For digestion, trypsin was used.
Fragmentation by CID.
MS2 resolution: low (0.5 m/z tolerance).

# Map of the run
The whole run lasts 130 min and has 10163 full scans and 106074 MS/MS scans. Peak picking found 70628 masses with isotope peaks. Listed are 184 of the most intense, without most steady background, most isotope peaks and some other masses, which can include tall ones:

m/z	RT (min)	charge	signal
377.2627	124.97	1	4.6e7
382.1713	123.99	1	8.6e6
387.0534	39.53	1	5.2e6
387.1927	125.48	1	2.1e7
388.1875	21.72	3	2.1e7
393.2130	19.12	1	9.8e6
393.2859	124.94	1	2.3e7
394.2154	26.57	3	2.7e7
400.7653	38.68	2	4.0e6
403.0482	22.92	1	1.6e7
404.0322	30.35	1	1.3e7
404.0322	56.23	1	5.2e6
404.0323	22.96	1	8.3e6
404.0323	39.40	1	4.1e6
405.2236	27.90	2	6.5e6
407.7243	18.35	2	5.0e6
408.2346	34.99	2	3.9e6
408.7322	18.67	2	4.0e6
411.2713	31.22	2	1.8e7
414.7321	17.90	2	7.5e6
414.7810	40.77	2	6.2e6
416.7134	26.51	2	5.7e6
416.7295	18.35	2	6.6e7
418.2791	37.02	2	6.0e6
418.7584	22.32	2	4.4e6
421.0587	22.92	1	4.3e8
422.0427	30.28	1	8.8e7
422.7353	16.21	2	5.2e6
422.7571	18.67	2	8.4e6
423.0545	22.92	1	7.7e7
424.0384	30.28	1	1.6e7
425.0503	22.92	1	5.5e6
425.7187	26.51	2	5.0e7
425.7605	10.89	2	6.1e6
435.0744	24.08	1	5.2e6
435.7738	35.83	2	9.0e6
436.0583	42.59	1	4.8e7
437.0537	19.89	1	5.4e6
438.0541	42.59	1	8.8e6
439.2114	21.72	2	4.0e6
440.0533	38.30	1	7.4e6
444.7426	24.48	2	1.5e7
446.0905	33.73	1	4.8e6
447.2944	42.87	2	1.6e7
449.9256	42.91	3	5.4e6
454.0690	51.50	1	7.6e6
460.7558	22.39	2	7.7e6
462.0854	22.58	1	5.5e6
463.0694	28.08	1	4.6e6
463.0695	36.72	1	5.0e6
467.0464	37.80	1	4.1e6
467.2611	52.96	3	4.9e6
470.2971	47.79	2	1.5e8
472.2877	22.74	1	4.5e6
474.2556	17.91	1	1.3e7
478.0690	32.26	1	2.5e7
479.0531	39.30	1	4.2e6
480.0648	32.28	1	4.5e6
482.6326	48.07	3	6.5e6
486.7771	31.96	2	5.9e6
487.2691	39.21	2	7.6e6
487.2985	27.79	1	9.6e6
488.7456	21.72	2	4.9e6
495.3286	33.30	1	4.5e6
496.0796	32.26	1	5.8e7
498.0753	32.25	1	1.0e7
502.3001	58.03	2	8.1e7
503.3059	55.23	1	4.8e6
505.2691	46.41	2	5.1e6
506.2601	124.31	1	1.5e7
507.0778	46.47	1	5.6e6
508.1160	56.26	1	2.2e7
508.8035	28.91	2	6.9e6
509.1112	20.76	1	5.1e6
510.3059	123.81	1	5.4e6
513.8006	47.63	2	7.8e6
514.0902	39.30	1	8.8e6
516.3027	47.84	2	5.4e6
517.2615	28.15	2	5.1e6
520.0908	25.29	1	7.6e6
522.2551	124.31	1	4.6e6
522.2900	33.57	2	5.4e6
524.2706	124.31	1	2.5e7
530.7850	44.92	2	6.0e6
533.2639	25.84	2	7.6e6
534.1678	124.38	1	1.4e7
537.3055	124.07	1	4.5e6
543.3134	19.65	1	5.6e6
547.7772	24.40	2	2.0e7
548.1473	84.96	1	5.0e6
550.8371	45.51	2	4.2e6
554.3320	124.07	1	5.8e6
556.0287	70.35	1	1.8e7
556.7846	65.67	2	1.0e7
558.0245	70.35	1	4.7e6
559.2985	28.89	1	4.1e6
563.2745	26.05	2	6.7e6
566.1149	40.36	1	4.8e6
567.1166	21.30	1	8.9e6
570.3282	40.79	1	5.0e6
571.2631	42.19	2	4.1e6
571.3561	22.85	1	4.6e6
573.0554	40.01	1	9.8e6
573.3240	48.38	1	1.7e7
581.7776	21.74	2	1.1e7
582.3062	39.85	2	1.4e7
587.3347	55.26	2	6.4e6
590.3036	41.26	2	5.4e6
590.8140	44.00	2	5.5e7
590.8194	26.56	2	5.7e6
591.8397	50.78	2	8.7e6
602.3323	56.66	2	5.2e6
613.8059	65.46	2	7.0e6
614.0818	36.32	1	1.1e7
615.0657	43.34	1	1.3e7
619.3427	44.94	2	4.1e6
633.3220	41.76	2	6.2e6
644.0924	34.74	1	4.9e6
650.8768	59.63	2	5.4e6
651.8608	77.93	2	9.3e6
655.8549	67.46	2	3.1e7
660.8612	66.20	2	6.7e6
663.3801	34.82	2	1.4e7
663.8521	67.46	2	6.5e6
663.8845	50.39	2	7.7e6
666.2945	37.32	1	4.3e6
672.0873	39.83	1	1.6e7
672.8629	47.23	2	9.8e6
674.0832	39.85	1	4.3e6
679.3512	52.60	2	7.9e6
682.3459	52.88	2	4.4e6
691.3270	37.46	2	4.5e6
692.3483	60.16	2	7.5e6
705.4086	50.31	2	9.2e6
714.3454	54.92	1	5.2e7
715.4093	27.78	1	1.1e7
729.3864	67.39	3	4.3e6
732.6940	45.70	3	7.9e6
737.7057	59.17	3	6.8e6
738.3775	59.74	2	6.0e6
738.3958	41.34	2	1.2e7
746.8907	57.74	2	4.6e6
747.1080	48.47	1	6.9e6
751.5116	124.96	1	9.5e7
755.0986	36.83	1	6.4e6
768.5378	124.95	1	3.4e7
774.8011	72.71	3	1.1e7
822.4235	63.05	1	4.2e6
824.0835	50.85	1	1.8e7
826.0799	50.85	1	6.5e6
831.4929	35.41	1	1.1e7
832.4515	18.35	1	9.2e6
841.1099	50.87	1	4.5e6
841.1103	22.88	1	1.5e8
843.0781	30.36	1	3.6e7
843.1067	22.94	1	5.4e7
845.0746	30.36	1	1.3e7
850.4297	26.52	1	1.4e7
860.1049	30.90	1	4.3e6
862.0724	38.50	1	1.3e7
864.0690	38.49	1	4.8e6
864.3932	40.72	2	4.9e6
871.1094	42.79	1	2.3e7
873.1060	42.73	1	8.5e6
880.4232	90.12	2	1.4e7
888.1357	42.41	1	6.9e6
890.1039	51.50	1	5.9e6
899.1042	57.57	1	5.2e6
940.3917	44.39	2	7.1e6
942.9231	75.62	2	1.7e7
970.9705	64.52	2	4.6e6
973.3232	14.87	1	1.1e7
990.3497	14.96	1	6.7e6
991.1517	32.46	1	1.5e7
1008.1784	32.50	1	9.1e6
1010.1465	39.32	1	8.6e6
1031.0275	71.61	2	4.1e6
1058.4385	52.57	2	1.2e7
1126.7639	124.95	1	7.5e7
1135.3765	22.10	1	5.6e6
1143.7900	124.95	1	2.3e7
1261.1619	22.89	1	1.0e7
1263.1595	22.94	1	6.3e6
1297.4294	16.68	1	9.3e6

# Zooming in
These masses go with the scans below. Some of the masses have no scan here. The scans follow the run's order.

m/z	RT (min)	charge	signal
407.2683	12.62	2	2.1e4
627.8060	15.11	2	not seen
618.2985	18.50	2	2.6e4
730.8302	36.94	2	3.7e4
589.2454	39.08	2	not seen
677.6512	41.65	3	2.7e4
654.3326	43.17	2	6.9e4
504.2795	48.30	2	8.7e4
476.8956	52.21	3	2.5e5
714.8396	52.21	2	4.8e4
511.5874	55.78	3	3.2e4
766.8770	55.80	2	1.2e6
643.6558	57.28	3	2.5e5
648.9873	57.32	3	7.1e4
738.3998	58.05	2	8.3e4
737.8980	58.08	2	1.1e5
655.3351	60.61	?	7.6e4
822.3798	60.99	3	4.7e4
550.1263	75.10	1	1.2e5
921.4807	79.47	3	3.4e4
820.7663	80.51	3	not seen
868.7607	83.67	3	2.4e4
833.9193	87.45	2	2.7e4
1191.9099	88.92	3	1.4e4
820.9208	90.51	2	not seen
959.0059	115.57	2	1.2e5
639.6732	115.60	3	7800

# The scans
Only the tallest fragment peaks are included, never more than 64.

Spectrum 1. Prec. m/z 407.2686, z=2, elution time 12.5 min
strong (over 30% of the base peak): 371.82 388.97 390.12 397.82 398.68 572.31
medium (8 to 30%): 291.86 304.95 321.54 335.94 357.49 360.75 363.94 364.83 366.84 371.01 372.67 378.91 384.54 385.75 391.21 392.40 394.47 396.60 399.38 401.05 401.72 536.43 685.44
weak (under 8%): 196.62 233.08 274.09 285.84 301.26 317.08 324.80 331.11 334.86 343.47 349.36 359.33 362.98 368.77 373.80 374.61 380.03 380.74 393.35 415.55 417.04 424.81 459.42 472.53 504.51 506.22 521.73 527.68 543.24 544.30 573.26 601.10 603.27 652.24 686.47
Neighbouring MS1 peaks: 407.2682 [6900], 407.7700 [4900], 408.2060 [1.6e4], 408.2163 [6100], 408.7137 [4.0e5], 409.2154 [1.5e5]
Putative peptide: no confident match

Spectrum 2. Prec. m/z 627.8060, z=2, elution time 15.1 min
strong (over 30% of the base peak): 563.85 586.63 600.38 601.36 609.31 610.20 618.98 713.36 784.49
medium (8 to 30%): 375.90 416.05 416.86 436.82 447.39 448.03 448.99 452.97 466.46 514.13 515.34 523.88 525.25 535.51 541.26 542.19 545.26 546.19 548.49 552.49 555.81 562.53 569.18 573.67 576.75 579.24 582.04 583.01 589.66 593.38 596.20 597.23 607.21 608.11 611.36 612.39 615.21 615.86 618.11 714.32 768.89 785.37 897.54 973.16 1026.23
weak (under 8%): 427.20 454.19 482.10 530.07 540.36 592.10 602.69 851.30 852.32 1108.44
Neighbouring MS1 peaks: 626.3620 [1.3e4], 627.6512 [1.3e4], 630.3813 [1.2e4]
Putative peptide: GAGGDLATAHQEK 0.99
Labelled peaks:
541.26 y4
713.36 y6 +TA
784.49 y7 +A
897.54 y8 +L
535.51 y10^2 +GD
563.85 y11^2 +G
851.30 b10
1108.44 b12 +QE
618.98 precursor-18^2
785.37 y7 isotope

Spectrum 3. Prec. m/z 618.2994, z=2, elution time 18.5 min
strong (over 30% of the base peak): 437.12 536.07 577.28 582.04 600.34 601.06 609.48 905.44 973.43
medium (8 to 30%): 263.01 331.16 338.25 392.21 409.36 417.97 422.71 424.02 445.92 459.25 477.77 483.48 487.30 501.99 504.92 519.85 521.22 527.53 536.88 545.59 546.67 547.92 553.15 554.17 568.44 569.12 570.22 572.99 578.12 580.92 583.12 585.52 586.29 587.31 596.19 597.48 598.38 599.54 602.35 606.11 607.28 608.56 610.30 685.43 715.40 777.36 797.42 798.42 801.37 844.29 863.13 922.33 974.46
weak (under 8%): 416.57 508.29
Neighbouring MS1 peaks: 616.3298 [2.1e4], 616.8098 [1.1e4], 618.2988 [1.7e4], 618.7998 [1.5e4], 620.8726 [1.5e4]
Putative peptide: VYEEGAQQPSK 0.99
Labelled peaks:
331.16 y3 +PSK
459.25 y4 +Q
587.31 y5 +Q
715.40 y7 +GA
844.29 y8 +E
422.71 y8^2
973.43 y9 +E
487.30 y9^2
263.01 b2 +VY
392.21 b3 +E
521.22 b4 +E
777.36 b7 +GAQ
905.44 b8 +Q
570.22 y5-17
609.48 precursor-18^2
974.46 y9 isotope

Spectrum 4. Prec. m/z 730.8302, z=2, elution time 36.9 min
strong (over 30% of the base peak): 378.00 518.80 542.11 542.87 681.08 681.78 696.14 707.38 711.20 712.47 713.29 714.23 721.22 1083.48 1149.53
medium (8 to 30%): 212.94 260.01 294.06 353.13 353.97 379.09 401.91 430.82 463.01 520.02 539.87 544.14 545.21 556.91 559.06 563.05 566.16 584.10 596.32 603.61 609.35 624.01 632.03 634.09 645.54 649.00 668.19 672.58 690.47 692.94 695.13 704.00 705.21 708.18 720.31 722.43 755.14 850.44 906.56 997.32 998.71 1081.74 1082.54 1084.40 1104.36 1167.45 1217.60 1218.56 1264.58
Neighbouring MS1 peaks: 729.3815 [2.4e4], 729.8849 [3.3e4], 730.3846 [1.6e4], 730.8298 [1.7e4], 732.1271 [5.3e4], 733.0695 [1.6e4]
Putative peptide: VPDPDSTDNPEFK 0.99
Labelled peaks:
634.09 y5
850.44 y7 +TD
1149.53 y10 +PDS
1264.58 y11 +D
681.78 y12^2 +P
712.47 b7
1167.45 b11
294.06 y2 or b3-18

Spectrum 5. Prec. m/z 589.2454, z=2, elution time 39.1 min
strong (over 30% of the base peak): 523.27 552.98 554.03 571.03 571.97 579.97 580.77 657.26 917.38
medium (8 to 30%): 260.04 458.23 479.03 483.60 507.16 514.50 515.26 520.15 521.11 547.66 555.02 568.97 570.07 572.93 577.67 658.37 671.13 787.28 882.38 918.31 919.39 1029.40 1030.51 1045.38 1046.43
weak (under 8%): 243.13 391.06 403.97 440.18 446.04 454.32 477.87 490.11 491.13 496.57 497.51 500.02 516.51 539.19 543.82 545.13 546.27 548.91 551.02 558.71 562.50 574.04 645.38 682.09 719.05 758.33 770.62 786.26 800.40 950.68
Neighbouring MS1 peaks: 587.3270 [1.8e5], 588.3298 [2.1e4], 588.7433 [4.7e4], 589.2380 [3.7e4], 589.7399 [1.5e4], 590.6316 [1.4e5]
Putative peptide: MQMEHPGAFE selected as M+1 0.99
Labelled peaks:
657.26 y6
786.26 y7 +E
917.38 y8 +M
1045.38 y9 +Q
523.27 y9^2
260.04 b2 +MQ
391.06 b3 +M
882.38 b8
1029.40 b9 +F
515.26 b9^2
243.13 b2-17
520.15 b4 or y5
579.97 precursor-18^2
658.37 y6 isotope
918.31 y8 isotope
1046.43 y9 isotope

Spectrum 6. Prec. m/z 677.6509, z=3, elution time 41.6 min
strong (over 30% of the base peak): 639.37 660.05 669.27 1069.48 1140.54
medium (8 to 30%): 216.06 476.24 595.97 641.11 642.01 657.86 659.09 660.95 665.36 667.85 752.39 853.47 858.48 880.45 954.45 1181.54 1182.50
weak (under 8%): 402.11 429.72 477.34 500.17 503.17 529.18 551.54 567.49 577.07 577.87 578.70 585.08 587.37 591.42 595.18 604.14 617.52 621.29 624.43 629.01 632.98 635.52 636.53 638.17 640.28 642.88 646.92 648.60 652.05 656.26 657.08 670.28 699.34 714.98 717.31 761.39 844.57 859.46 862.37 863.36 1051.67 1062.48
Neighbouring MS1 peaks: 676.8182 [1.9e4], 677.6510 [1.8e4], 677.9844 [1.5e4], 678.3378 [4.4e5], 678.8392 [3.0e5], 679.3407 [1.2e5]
Putative peptide: SATITEASPADEPAADVEEK 0.90
Labelled peaks:
714.98 y14^2
656.26 b7-18
858.48 y8 or b9

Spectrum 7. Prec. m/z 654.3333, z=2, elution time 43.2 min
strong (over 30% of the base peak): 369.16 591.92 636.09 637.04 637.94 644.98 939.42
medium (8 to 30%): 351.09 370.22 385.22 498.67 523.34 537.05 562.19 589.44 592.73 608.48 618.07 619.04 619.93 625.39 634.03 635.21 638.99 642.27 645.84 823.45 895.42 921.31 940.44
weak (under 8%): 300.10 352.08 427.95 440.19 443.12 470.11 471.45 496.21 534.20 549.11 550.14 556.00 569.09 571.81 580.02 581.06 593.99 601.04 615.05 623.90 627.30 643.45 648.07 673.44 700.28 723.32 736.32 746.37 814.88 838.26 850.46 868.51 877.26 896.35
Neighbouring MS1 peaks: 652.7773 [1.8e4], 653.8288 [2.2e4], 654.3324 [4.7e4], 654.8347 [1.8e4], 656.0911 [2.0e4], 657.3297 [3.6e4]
Putative peptide: ALDIGDDPAAPPR 0.99
Labelled peaks:
369.16 y3 +PPR
440.19 y4 +A
608.48 y6 +PA
723.32 y7 +D
838.26 y8 +D
895.42 y9 +G
562.19 y11^2 +DI
619.04 y12^2 +L
300.10 b3 +ALD
470.11 b5 +IG
700.28 b7 +DD
868.51 b9 +PA
939.42 b10 +A
351.09 y3-18
850.46 b9-18
921.31 b10-18
385.22 a4
644.98 precursor-18^2
370.22 y3 isotope
896.35 y9 isotope
940.44 b10 isotope

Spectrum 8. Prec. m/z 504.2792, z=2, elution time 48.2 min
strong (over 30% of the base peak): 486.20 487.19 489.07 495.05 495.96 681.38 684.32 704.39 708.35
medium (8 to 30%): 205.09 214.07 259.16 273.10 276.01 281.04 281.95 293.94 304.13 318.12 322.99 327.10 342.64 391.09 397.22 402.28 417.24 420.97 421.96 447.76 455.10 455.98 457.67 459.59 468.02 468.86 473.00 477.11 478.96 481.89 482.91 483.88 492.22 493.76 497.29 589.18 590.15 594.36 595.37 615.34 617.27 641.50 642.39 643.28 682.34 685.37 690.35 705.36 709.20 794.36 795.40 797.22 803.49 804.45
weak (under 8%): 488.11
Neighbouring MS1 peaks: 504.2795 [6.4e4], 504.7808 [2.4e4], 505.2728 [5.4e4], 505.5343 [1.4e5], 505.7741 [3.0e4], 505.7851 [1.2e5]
Putative peptide: GFVSSLVGGGK 0.99
Labelled peaks:
318.12 y4
417.24 y5 +V
617.27 y7 +SL
704.39 y8 +S
803.49 y9 +V
205.09 b2 +GF
304.13 b3 +V
391.09 b4 +S
690.35 b7 +SLV
495.05 precursor-18^2
705.36 y8 isotope

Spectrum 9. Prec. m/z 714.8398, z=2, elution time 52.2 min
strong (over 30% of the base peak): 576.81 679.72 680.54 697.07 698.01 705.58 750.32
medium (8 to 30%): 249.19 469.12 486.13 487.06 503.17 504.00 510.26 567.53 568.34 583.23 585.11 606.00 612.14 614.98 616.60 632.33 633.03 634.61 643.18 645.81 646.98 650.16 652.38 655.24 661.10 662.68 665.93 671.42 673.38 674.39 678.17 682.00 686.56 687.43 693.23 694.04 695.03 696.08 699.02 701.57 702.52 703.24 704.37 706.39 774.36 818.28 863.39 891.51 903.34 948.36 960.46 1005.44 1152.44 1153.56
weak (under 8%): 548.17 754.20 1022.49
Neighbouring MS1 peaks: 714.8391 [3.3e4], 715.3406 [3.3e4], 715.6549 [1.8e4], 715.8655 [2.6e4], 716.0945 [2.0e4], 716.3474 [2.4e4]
Putative peptide: YIFGGHVADYMR 0.99
Labelled peaks:
469.12 y3 +YMR
655.24 y5 +AD
754.20 y6 +V
891.51 y7 +H
948.36 y8 +G
1005.44 y9 +G
503.17 y9^2
1152.44 y10 +F
576.81 y10^2
774.36 b7
960.46 b9 +AD
249.19 a2
510.26 a5
705.58 precursor-18^2
1153.56 y10 isotope

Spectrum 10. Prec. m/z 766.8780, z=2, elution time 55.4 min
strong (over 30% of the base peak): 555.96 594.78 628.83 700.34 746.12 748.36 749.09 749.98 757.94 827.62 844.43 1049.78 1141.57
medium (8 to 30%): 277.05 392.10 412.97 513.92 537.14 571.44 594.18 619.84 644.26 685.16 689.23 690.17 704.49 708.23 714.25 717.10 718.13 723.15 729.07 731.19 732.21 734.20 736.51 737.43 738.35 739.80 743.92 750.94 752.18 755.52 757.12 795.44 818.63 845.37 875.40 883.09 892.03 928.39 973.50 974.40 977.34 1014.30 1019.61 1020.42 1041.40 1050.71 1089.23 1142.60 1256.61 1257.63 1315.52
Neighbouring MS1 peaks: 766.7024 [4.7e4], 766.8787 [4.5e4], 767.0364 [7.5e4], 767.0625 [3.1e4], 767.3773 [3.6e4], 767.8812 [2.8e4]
Putative peptide: FEDPAEGEDVLIAK 0.99
Labelled peaks:
844.43 y8
973.50 y9 +E
1141.57 y11 +PA
571.44 y11^2
1256.61 y12 +D
628.83 y12^2
277.05 b2 +FE
392.10 b3 +D
689.23 b6 +PAE
746.12 b7 +G
875.40 b8 +E
1315.52 b12
757.94 precursor-18^2
690.17 b6 isotope
845.37 y8 isotope
1142.60 y11 isotope
1257.63 y12 isotope

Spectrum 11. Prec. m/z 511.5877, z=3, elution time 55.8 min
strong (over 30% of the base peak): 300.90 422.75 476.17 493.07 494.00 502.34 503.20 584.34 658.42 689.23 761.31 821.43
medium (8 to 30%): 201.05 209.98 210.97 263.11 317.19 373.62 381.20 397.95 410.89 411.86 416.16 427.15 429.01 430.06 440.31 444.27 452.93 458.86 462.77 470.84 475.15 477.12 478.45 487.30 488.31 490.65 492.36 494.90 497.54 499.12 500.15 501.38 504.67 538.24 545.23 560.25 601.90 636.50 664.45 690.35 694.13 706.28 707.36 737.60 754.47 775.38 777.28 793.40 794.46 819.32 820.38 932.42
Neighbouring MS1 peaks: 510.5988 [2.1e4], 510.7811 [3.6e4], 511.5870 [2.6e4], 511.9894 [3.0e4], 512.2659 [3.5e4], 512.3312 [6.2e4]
Putative peptide: FEDPAEGEDVLIAK 0.90
Labelled peaks:
444.27 y4
658.42 y6 +DV
422.75 y8^2 +GE
560.25 b5
689.23 b6 +E
373.62 b7^2 +G
545.23 b10^2 +EDV
601.90 b11^2 +L
694.13 b13^2 +IA
201.05 y2-17
690.35 b6 isotope

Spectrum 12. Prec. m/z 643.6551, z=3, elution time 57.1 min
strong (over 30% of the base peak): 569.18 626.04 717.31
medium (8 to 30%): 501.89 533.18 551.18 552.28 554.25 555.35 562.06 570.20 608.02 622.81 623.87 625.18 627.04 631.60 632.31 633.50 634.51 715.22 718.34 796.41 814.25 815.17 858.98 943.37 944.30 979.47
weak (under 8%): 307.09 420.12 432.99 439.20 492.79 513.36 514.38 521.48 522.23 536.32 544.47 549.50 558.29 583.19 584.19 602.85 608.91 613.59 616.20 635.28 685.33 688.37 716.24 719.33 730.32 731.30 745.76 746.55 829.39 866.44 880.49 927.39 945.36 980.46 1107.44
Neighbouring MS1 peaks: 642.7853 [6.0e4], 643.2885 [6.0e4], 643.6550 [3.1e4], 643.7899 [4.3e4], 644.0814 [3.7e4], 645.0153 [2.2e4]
Putative peptide: EHAIANGPIVLEMDTYR 0.99
Labelled peaks:
439.20 y3 +TYR
554.25 y4 +D
685.33 y5 +M
814.25 y6 +E
927.39 y7 +L
522.23 b5
501.89 b10^2
558.29 b11^2 +L
622.81 b12^2 +E
688.37 b13^2 +M
536.32 y4-18
815.17 y6 isotope

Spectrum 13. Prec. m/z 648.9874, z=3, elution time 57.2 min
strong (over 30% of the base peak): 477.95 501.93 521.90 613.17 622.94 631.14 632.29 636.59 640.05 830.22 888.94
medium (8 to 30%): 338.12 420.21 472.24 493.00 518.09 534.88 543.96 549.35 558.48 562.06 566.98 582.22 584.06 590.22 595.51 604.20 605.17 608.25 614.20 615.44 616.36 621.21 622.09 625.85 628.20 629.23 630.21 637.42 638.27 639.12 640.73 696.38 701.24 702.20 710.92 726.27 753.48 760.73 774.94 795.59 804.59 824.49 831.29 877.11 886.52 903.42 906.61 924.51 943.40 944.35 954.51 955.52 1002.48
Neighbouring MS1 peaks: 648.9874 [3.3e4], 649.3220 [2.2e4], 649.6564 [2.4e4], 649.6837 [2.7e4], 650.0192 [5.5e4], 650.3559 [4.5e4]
Against scan 12, the neutral mass is about 16.00 Da heavier. The peaks in common include scan 12's b10^2, b11^2 and b12^2. Shifted by that mass, divided by the ion's charge: that scan's b13^2 to 696.38, y5 to 701.24, y6 to 830.22, y7 to 943.40.
Putative peptide: EHAIANGPIVLEM(+15.99)DTYR 0.99
Labelled peaks:
701.24 y5
830.22 y6 +E
943.40 y7 +L
521.90 y8^2 +V
903.42 b9
1002.48 b10 +V
501.93 b10^2
558.48 b11^2 +L
622.94 b12^2 +E
696.38 b13^2 +M(+15.99)
338.12 y2 or b3
804.59 y14^2 or b15^2
702.20 y5 isotope
831.29 y6 isotope
944.35 y7 isotope

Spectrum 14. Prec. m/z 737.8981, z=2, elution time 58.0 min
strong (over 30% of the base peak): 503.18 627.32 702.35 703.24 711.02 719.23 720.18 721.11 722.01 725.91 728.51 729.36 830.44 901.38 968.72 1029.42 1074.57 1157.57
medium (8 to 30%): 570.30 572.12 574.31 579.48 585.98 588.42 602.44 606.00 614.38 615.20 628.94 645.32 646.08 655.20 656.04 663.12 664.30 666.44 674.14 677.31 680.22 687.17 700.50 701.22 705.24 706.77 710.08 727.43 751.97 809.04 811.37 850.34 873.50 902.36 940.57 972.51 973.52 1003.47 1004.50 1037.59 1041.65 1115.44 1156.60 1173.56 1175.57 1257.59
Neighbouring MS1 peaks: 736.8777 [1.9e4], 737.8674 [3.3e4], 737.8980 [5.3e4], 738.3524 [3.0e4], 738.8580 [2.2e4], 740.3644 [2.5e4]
Putative peptide: AFVQQAEVVLADGK 0.99
Labelled peaks:
503.18 y5
602.44 y6 +V
701.22 y7 +V
830.44 y8 +E
901.38 y9 +A
1029.42 y10 +Q
1157.57 y11 +Q
579.48 y11^2
628.94 y12^2 +V
702.35 y13^2 +F
574.31 b5
645.32 b6 +A
873.50 b8 +EV
972.51 b9 +V
1156.60 b11 +LA
627.32 b6-18
728.51 precursor-18^2
902.36 y9 isotope

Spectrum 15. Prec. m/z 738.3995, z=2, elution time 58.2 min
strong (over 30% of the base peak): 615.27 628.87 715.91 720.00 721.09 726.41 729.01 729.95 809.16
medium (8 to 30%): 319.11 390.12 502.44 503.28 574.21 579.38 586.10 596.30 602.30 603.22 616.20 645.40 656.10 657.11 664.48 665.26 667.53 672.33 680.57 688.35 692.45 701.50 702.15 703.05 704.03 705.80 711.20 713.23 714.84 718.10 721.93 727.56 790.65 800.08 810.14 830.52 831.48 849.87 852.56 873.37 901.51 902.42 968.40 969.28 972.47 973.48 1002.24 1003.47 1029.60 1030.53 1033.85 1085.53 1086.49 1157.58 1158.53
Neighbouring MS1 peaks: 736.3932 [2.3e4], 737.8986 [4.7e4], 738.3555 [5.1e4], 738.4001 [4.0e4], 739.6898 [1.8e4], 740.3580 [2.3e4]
Putative peptide: AFVQQAEVVLADGK selected as M+1 0.99
Labelled peaks:
319.11 y3 +DGK
390.12 y4 +A
503.28 y5 +L
602.30 y6 +V
701.50 y7 +V
830.52 y8 +E
901.51 y9 +A
1029.60 y10 +Q
1157.58 y11 +Q
579.38 y11^2
628.87 y12^2 +V
574.21 b5
645.40 b6 +A
873.37 b8 +EV
972.47 b9 +V
1085.53 b10 +L
729.01 precursor-18^2
831.48 y8 isotope
902.42 y9 isotope
1086.49 b10 isotope

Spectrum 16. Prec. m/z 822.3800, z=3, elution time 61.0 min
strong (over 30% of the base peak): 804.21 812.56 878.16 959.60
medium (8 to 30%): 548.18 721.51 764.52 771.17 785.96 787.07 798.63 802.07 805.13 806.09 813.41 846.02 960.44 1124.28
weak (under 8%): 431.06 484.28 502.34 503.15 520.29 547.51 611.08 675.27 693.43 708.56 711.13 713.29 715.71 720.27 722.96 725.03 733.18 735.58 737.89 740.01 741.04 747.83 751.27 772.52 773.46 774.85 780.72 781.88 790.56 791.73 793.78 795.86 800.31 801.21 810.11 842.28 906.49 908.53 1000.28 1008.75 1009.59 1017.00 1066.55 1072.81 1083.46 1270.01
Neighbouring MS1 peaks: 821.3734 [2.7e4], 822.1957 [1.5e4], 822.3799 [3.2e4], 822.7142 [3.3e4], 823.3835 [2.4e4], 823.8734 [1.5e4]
Putative peptide: FADDVYMPTDEPHGTIEATLSR 0.90
Labelled peaks:
812.56 y15^2
878.16 y16^2 +M
959.60 y17^2 +Y
1124.28 y20^2 +DDV
548.18 b5
842.28 b7 +YM

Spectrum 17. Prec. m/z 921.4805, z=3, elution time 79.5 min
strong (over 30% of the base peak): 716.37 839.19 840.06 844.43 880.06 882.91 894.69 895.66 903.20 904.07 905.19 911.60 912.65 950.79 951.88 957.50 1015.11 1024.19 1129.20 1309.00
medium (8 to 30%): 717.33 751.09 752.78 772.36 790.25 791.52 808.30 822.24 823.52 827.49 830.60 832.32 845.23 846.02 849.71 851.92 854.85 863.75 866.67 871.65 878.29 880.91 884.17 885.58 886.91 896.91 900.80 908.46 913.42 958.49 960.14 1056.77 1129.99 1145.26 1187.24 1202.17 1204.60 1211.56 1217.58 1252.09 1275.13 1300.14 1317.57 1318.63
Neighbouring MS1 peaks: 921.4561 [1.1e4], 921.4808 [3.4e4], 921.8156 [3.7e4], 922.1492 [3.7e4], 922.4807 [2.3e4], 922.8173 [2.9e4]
Putative peptide: TIKPFVN(+0.98)GGASGMLATC(+57.02)VIQPIDMIK 0.55
Labelled peaks:
716.37 y6
844.43 y7 +Q
957.50 y8 +I
1056.77 y9 +V
1317.57 y11 +TC(+57.02)
960.14 b19^2
1024.19 b20^2 +Q
1129.20 b22^2 +PI
1252.09 b24^2 +DM
1309.00 b25^2 +I
717.33 y6 isotope
958.49 y8 isotope
1318.63 y11 isotope

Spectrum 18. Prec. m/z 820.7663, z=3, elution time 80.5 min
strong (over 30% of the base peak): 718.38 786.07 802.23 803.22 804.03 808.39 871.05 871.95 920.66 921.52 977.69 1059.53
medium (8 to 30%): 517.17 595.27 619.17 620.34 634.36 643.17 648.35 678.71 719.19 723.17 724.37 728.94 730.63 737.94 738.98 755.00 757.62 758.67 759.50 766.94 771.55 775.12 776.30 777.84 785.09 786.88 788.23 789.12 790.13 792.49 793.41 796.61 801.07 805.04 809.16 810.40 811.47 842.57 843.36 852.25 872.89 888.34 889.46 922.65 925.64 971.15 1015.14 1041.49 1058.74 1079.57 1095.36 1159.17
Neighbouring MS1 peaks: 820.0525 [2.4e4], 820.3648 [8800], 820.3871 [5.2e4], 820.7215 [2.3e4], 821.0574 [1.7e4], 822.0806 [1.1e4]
Putative peptide: LRDEPLFLVLAQNVQEYQER 0.35
Labelled peaks:
595.27 y4
852.25 y6 +QE
925.64 y15^2
634.36 b11^2
1015.14 b17^2
724.37 y5 or b6

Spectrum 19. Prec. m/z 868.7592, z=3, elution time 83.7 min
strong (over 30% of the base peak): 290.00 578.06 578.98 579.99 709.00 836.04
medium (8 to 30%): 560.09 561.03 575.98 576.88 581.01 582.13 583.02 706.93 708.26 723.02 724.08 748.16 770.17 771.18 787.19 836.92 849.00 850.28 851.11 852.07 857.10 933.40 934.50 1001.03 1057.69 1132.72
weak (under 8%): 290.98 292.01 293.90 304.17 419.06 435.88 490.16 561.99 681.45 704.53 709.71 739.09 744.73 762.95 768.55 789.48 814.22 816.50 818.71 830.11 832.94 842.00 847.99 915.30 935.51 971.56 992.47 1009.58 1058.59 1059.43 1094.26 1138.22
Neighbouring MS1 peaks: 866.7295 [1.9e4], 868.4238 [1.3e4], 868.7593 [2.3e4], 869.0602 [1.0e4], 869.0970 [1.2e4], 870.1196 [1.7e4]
Putative peptide: LLAC(+57.02)QPSYPPPAQAFDMLIADER selected as M+1 0.80
Labelled peaks:
304.17 y2 +ER
419.06 y3 +D
490.16 y4 +A
787.19 y14^2
836.04 y15^2 +P
1009.58 y18^2 +PSY
933.40 b8
748.16 b14^2
1057.69 b19^2
934.50 b8 isotope

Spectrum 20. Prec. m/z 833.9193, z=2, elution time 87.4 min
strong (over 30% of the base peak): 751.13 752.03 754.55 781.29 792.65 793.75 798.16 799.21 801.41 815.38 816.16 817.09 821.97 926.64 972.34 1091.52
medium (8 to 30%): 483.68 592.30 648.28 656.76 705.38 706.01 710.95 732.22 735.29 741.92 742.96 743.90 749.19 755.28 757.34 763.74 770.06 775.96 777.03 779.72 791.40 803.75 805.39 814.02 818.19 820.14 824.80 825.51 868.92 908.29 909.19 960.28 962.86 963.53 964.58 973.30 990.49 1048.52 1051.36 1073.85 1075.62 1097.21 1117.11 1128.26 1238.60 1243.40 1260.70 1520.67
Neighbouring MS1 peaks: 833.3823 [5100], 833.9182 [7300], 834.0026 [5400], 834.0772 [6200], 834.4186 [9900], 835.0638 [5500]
Putative peptide: LGEEFQEELANFLK 0.99
Labelled peaks:
592.30 y5
705.38 y6 +L
963.53 y8 +EE
1091.52 y9 +Q
1238.60 y10 +F
749.19 y12^2 +EE
1075.62 b9
1260.70 b11 +AN
1520.67 b13 +FL
815.38 b7-18
824.80 precursor-18^2

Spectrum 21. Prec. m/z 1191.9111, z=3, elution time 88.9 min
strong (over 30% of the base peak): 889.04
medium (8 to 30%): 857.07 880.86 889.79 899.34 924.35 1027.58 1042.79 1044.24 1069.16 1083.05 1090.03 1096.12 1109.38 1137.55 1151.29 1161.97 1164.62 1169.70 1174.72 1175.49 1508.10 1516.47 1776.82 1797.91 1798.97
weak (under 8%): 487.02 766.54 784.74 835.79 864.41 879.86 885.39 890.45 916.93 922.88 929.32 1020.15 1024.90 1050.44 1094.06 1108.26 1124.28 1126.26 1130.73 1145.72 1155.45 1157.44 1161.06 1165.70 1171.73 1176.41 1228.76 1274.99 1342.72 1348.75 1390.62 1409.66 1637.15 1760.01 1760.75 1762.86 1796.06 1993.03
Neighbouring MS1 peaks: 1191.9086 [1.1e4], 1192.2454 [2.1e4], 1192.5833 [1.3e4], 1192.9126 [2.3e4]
Putative peptide: AASAIEPFALEQLEANAAPPEVSELTSADVM(+15.99)EEK 0.60
Labelled peaks:
924.35 y8
1776.82 y16
889.04 y16^2
1516.47 y28^2
1637.15 y30^2 +IE
1797.91 b18
899.34 b18^2
1164.62 y22-18^2
890.45 b18-18^2
1798.97 b18 isotope

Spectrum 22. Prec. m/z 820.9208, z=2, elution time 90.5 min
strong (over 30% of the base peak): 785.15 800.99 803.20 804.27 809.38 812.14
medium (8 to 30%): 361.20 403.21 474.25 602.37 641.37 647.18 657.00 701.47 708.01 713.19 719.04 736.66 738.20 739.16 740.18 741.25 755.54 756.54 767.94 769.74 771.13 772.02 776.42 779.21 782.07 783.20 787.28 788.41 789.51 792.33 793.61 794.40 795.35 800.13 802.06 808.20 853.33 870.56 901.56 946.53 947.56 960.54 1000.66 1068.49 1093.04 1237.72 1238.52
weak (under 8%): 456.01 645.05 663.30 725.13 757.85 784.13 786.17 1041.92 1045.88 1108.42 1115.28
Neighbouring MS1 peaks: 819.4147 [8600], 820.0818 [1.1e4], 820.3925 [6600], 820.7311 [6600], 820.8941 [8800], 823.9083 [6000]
Putative peptide: (-17.03)-QDEGLDVIGEGLATLK 0.90
Labelled peaks:
361.20 y3 +TLK
602.37 y6 +GLA
788.41 y8 +GE
901.56 y9 +I
1000.66 y10 +V
708.01 y14^2
641.37 b6
740.18 b7 +V
853.33 b8 +I
812.14 precursor-18^2
741.25 b7 isotope
789.51 y8 isotope

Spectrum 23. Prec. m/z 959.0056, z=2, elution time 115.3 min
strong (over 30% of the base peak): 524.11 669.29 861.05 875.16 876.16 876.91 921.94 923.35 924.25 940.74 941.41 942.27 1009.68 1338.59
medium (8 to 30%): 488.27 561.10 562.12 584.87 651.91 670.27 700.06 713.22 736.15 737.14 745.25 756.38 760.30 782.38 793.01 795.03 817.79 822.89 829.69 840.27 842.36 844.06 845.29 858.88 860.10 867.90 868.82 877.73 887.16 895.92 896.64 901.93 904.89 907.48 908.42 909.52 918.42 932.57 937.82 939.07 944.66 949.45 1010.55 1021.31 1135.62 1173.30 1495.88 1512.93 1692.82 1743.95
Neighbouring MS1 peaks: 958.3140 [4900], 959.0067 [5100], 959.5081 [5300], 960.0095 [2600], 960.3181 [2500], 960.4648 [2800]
Putative peptide: (+42.01)-ALLTDLLNLDLTDSTEK 0.90
Labelled peaks:
908.42 y8
1021.31 y9 +L
1135.62 y10 +N
669.29 b6
782.38 b7 +L
896.64 b8 +N
1009.68 b9 +L
1338.59 b12 +DLT
670.27 b6 isotope
1010.55 b9 isotope

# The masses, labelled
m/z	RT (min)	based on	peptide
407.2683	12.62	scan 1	unknown
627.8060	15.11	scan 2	GAGGDLATAHQEK
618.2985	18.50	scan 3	VYEEGAQQPSK
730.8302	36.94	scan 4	VPDPDSTDNPEFK
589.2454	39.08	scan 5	MQMEHPGAFE selected as M+1
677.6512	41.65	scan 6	SATITEASPADEPAADVEEK
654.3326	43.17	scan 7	ALDIGDDPAAPPR
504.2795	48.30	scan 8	GFVSSLVGGGK
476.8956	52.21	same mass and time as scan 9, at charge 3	YIFGGHVADYMR
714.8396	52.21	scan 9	YIFGGHVADYMR
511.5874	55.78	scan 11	FEDPAEGEDVLIAK
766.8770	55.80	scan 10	FEDPAEGEDVLIAK
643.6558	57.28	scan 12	EHAIANGPIVLEMDTYR
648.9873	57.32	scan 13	EHAIANGPIVLEM(+15.99)DTYR
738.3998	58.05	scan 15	AFVQQAEVVLADGK selected as M+1
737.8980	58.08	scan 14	AFVQQAEVVLADGK
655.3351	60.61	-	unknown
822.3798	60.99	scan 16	FADDVYMPTDEPHGTIEATLSR
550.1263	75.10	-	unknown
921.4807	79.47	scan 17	TIKPFVN(+0.98)GGASGMLATC(+57.02)VIQPIDMIK (uncertain)
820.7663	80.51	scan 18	LRDEPLFLVLAQNVQEYQER (only a guess)
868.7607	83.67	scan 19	LLAC(+57.02)QPSYPPPAQAFDMLIADER selected as M+1 (uncertain)
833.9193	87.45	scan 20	LGEEFQEELANFLK
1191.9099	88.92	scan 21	AASAIEPFALEQLEANAAPPEVSELTSADVM(+15.99)EEK (uncertain)
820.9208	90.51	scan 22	(-17.03)-QDEGLDVIGEGLATLK
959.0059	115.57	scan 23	(+42.01)-ALLTDLLNLDLTDSTEK
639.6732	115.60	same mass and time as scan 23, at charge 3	(+42.01)-ALLTDLLNLDLTDSTEK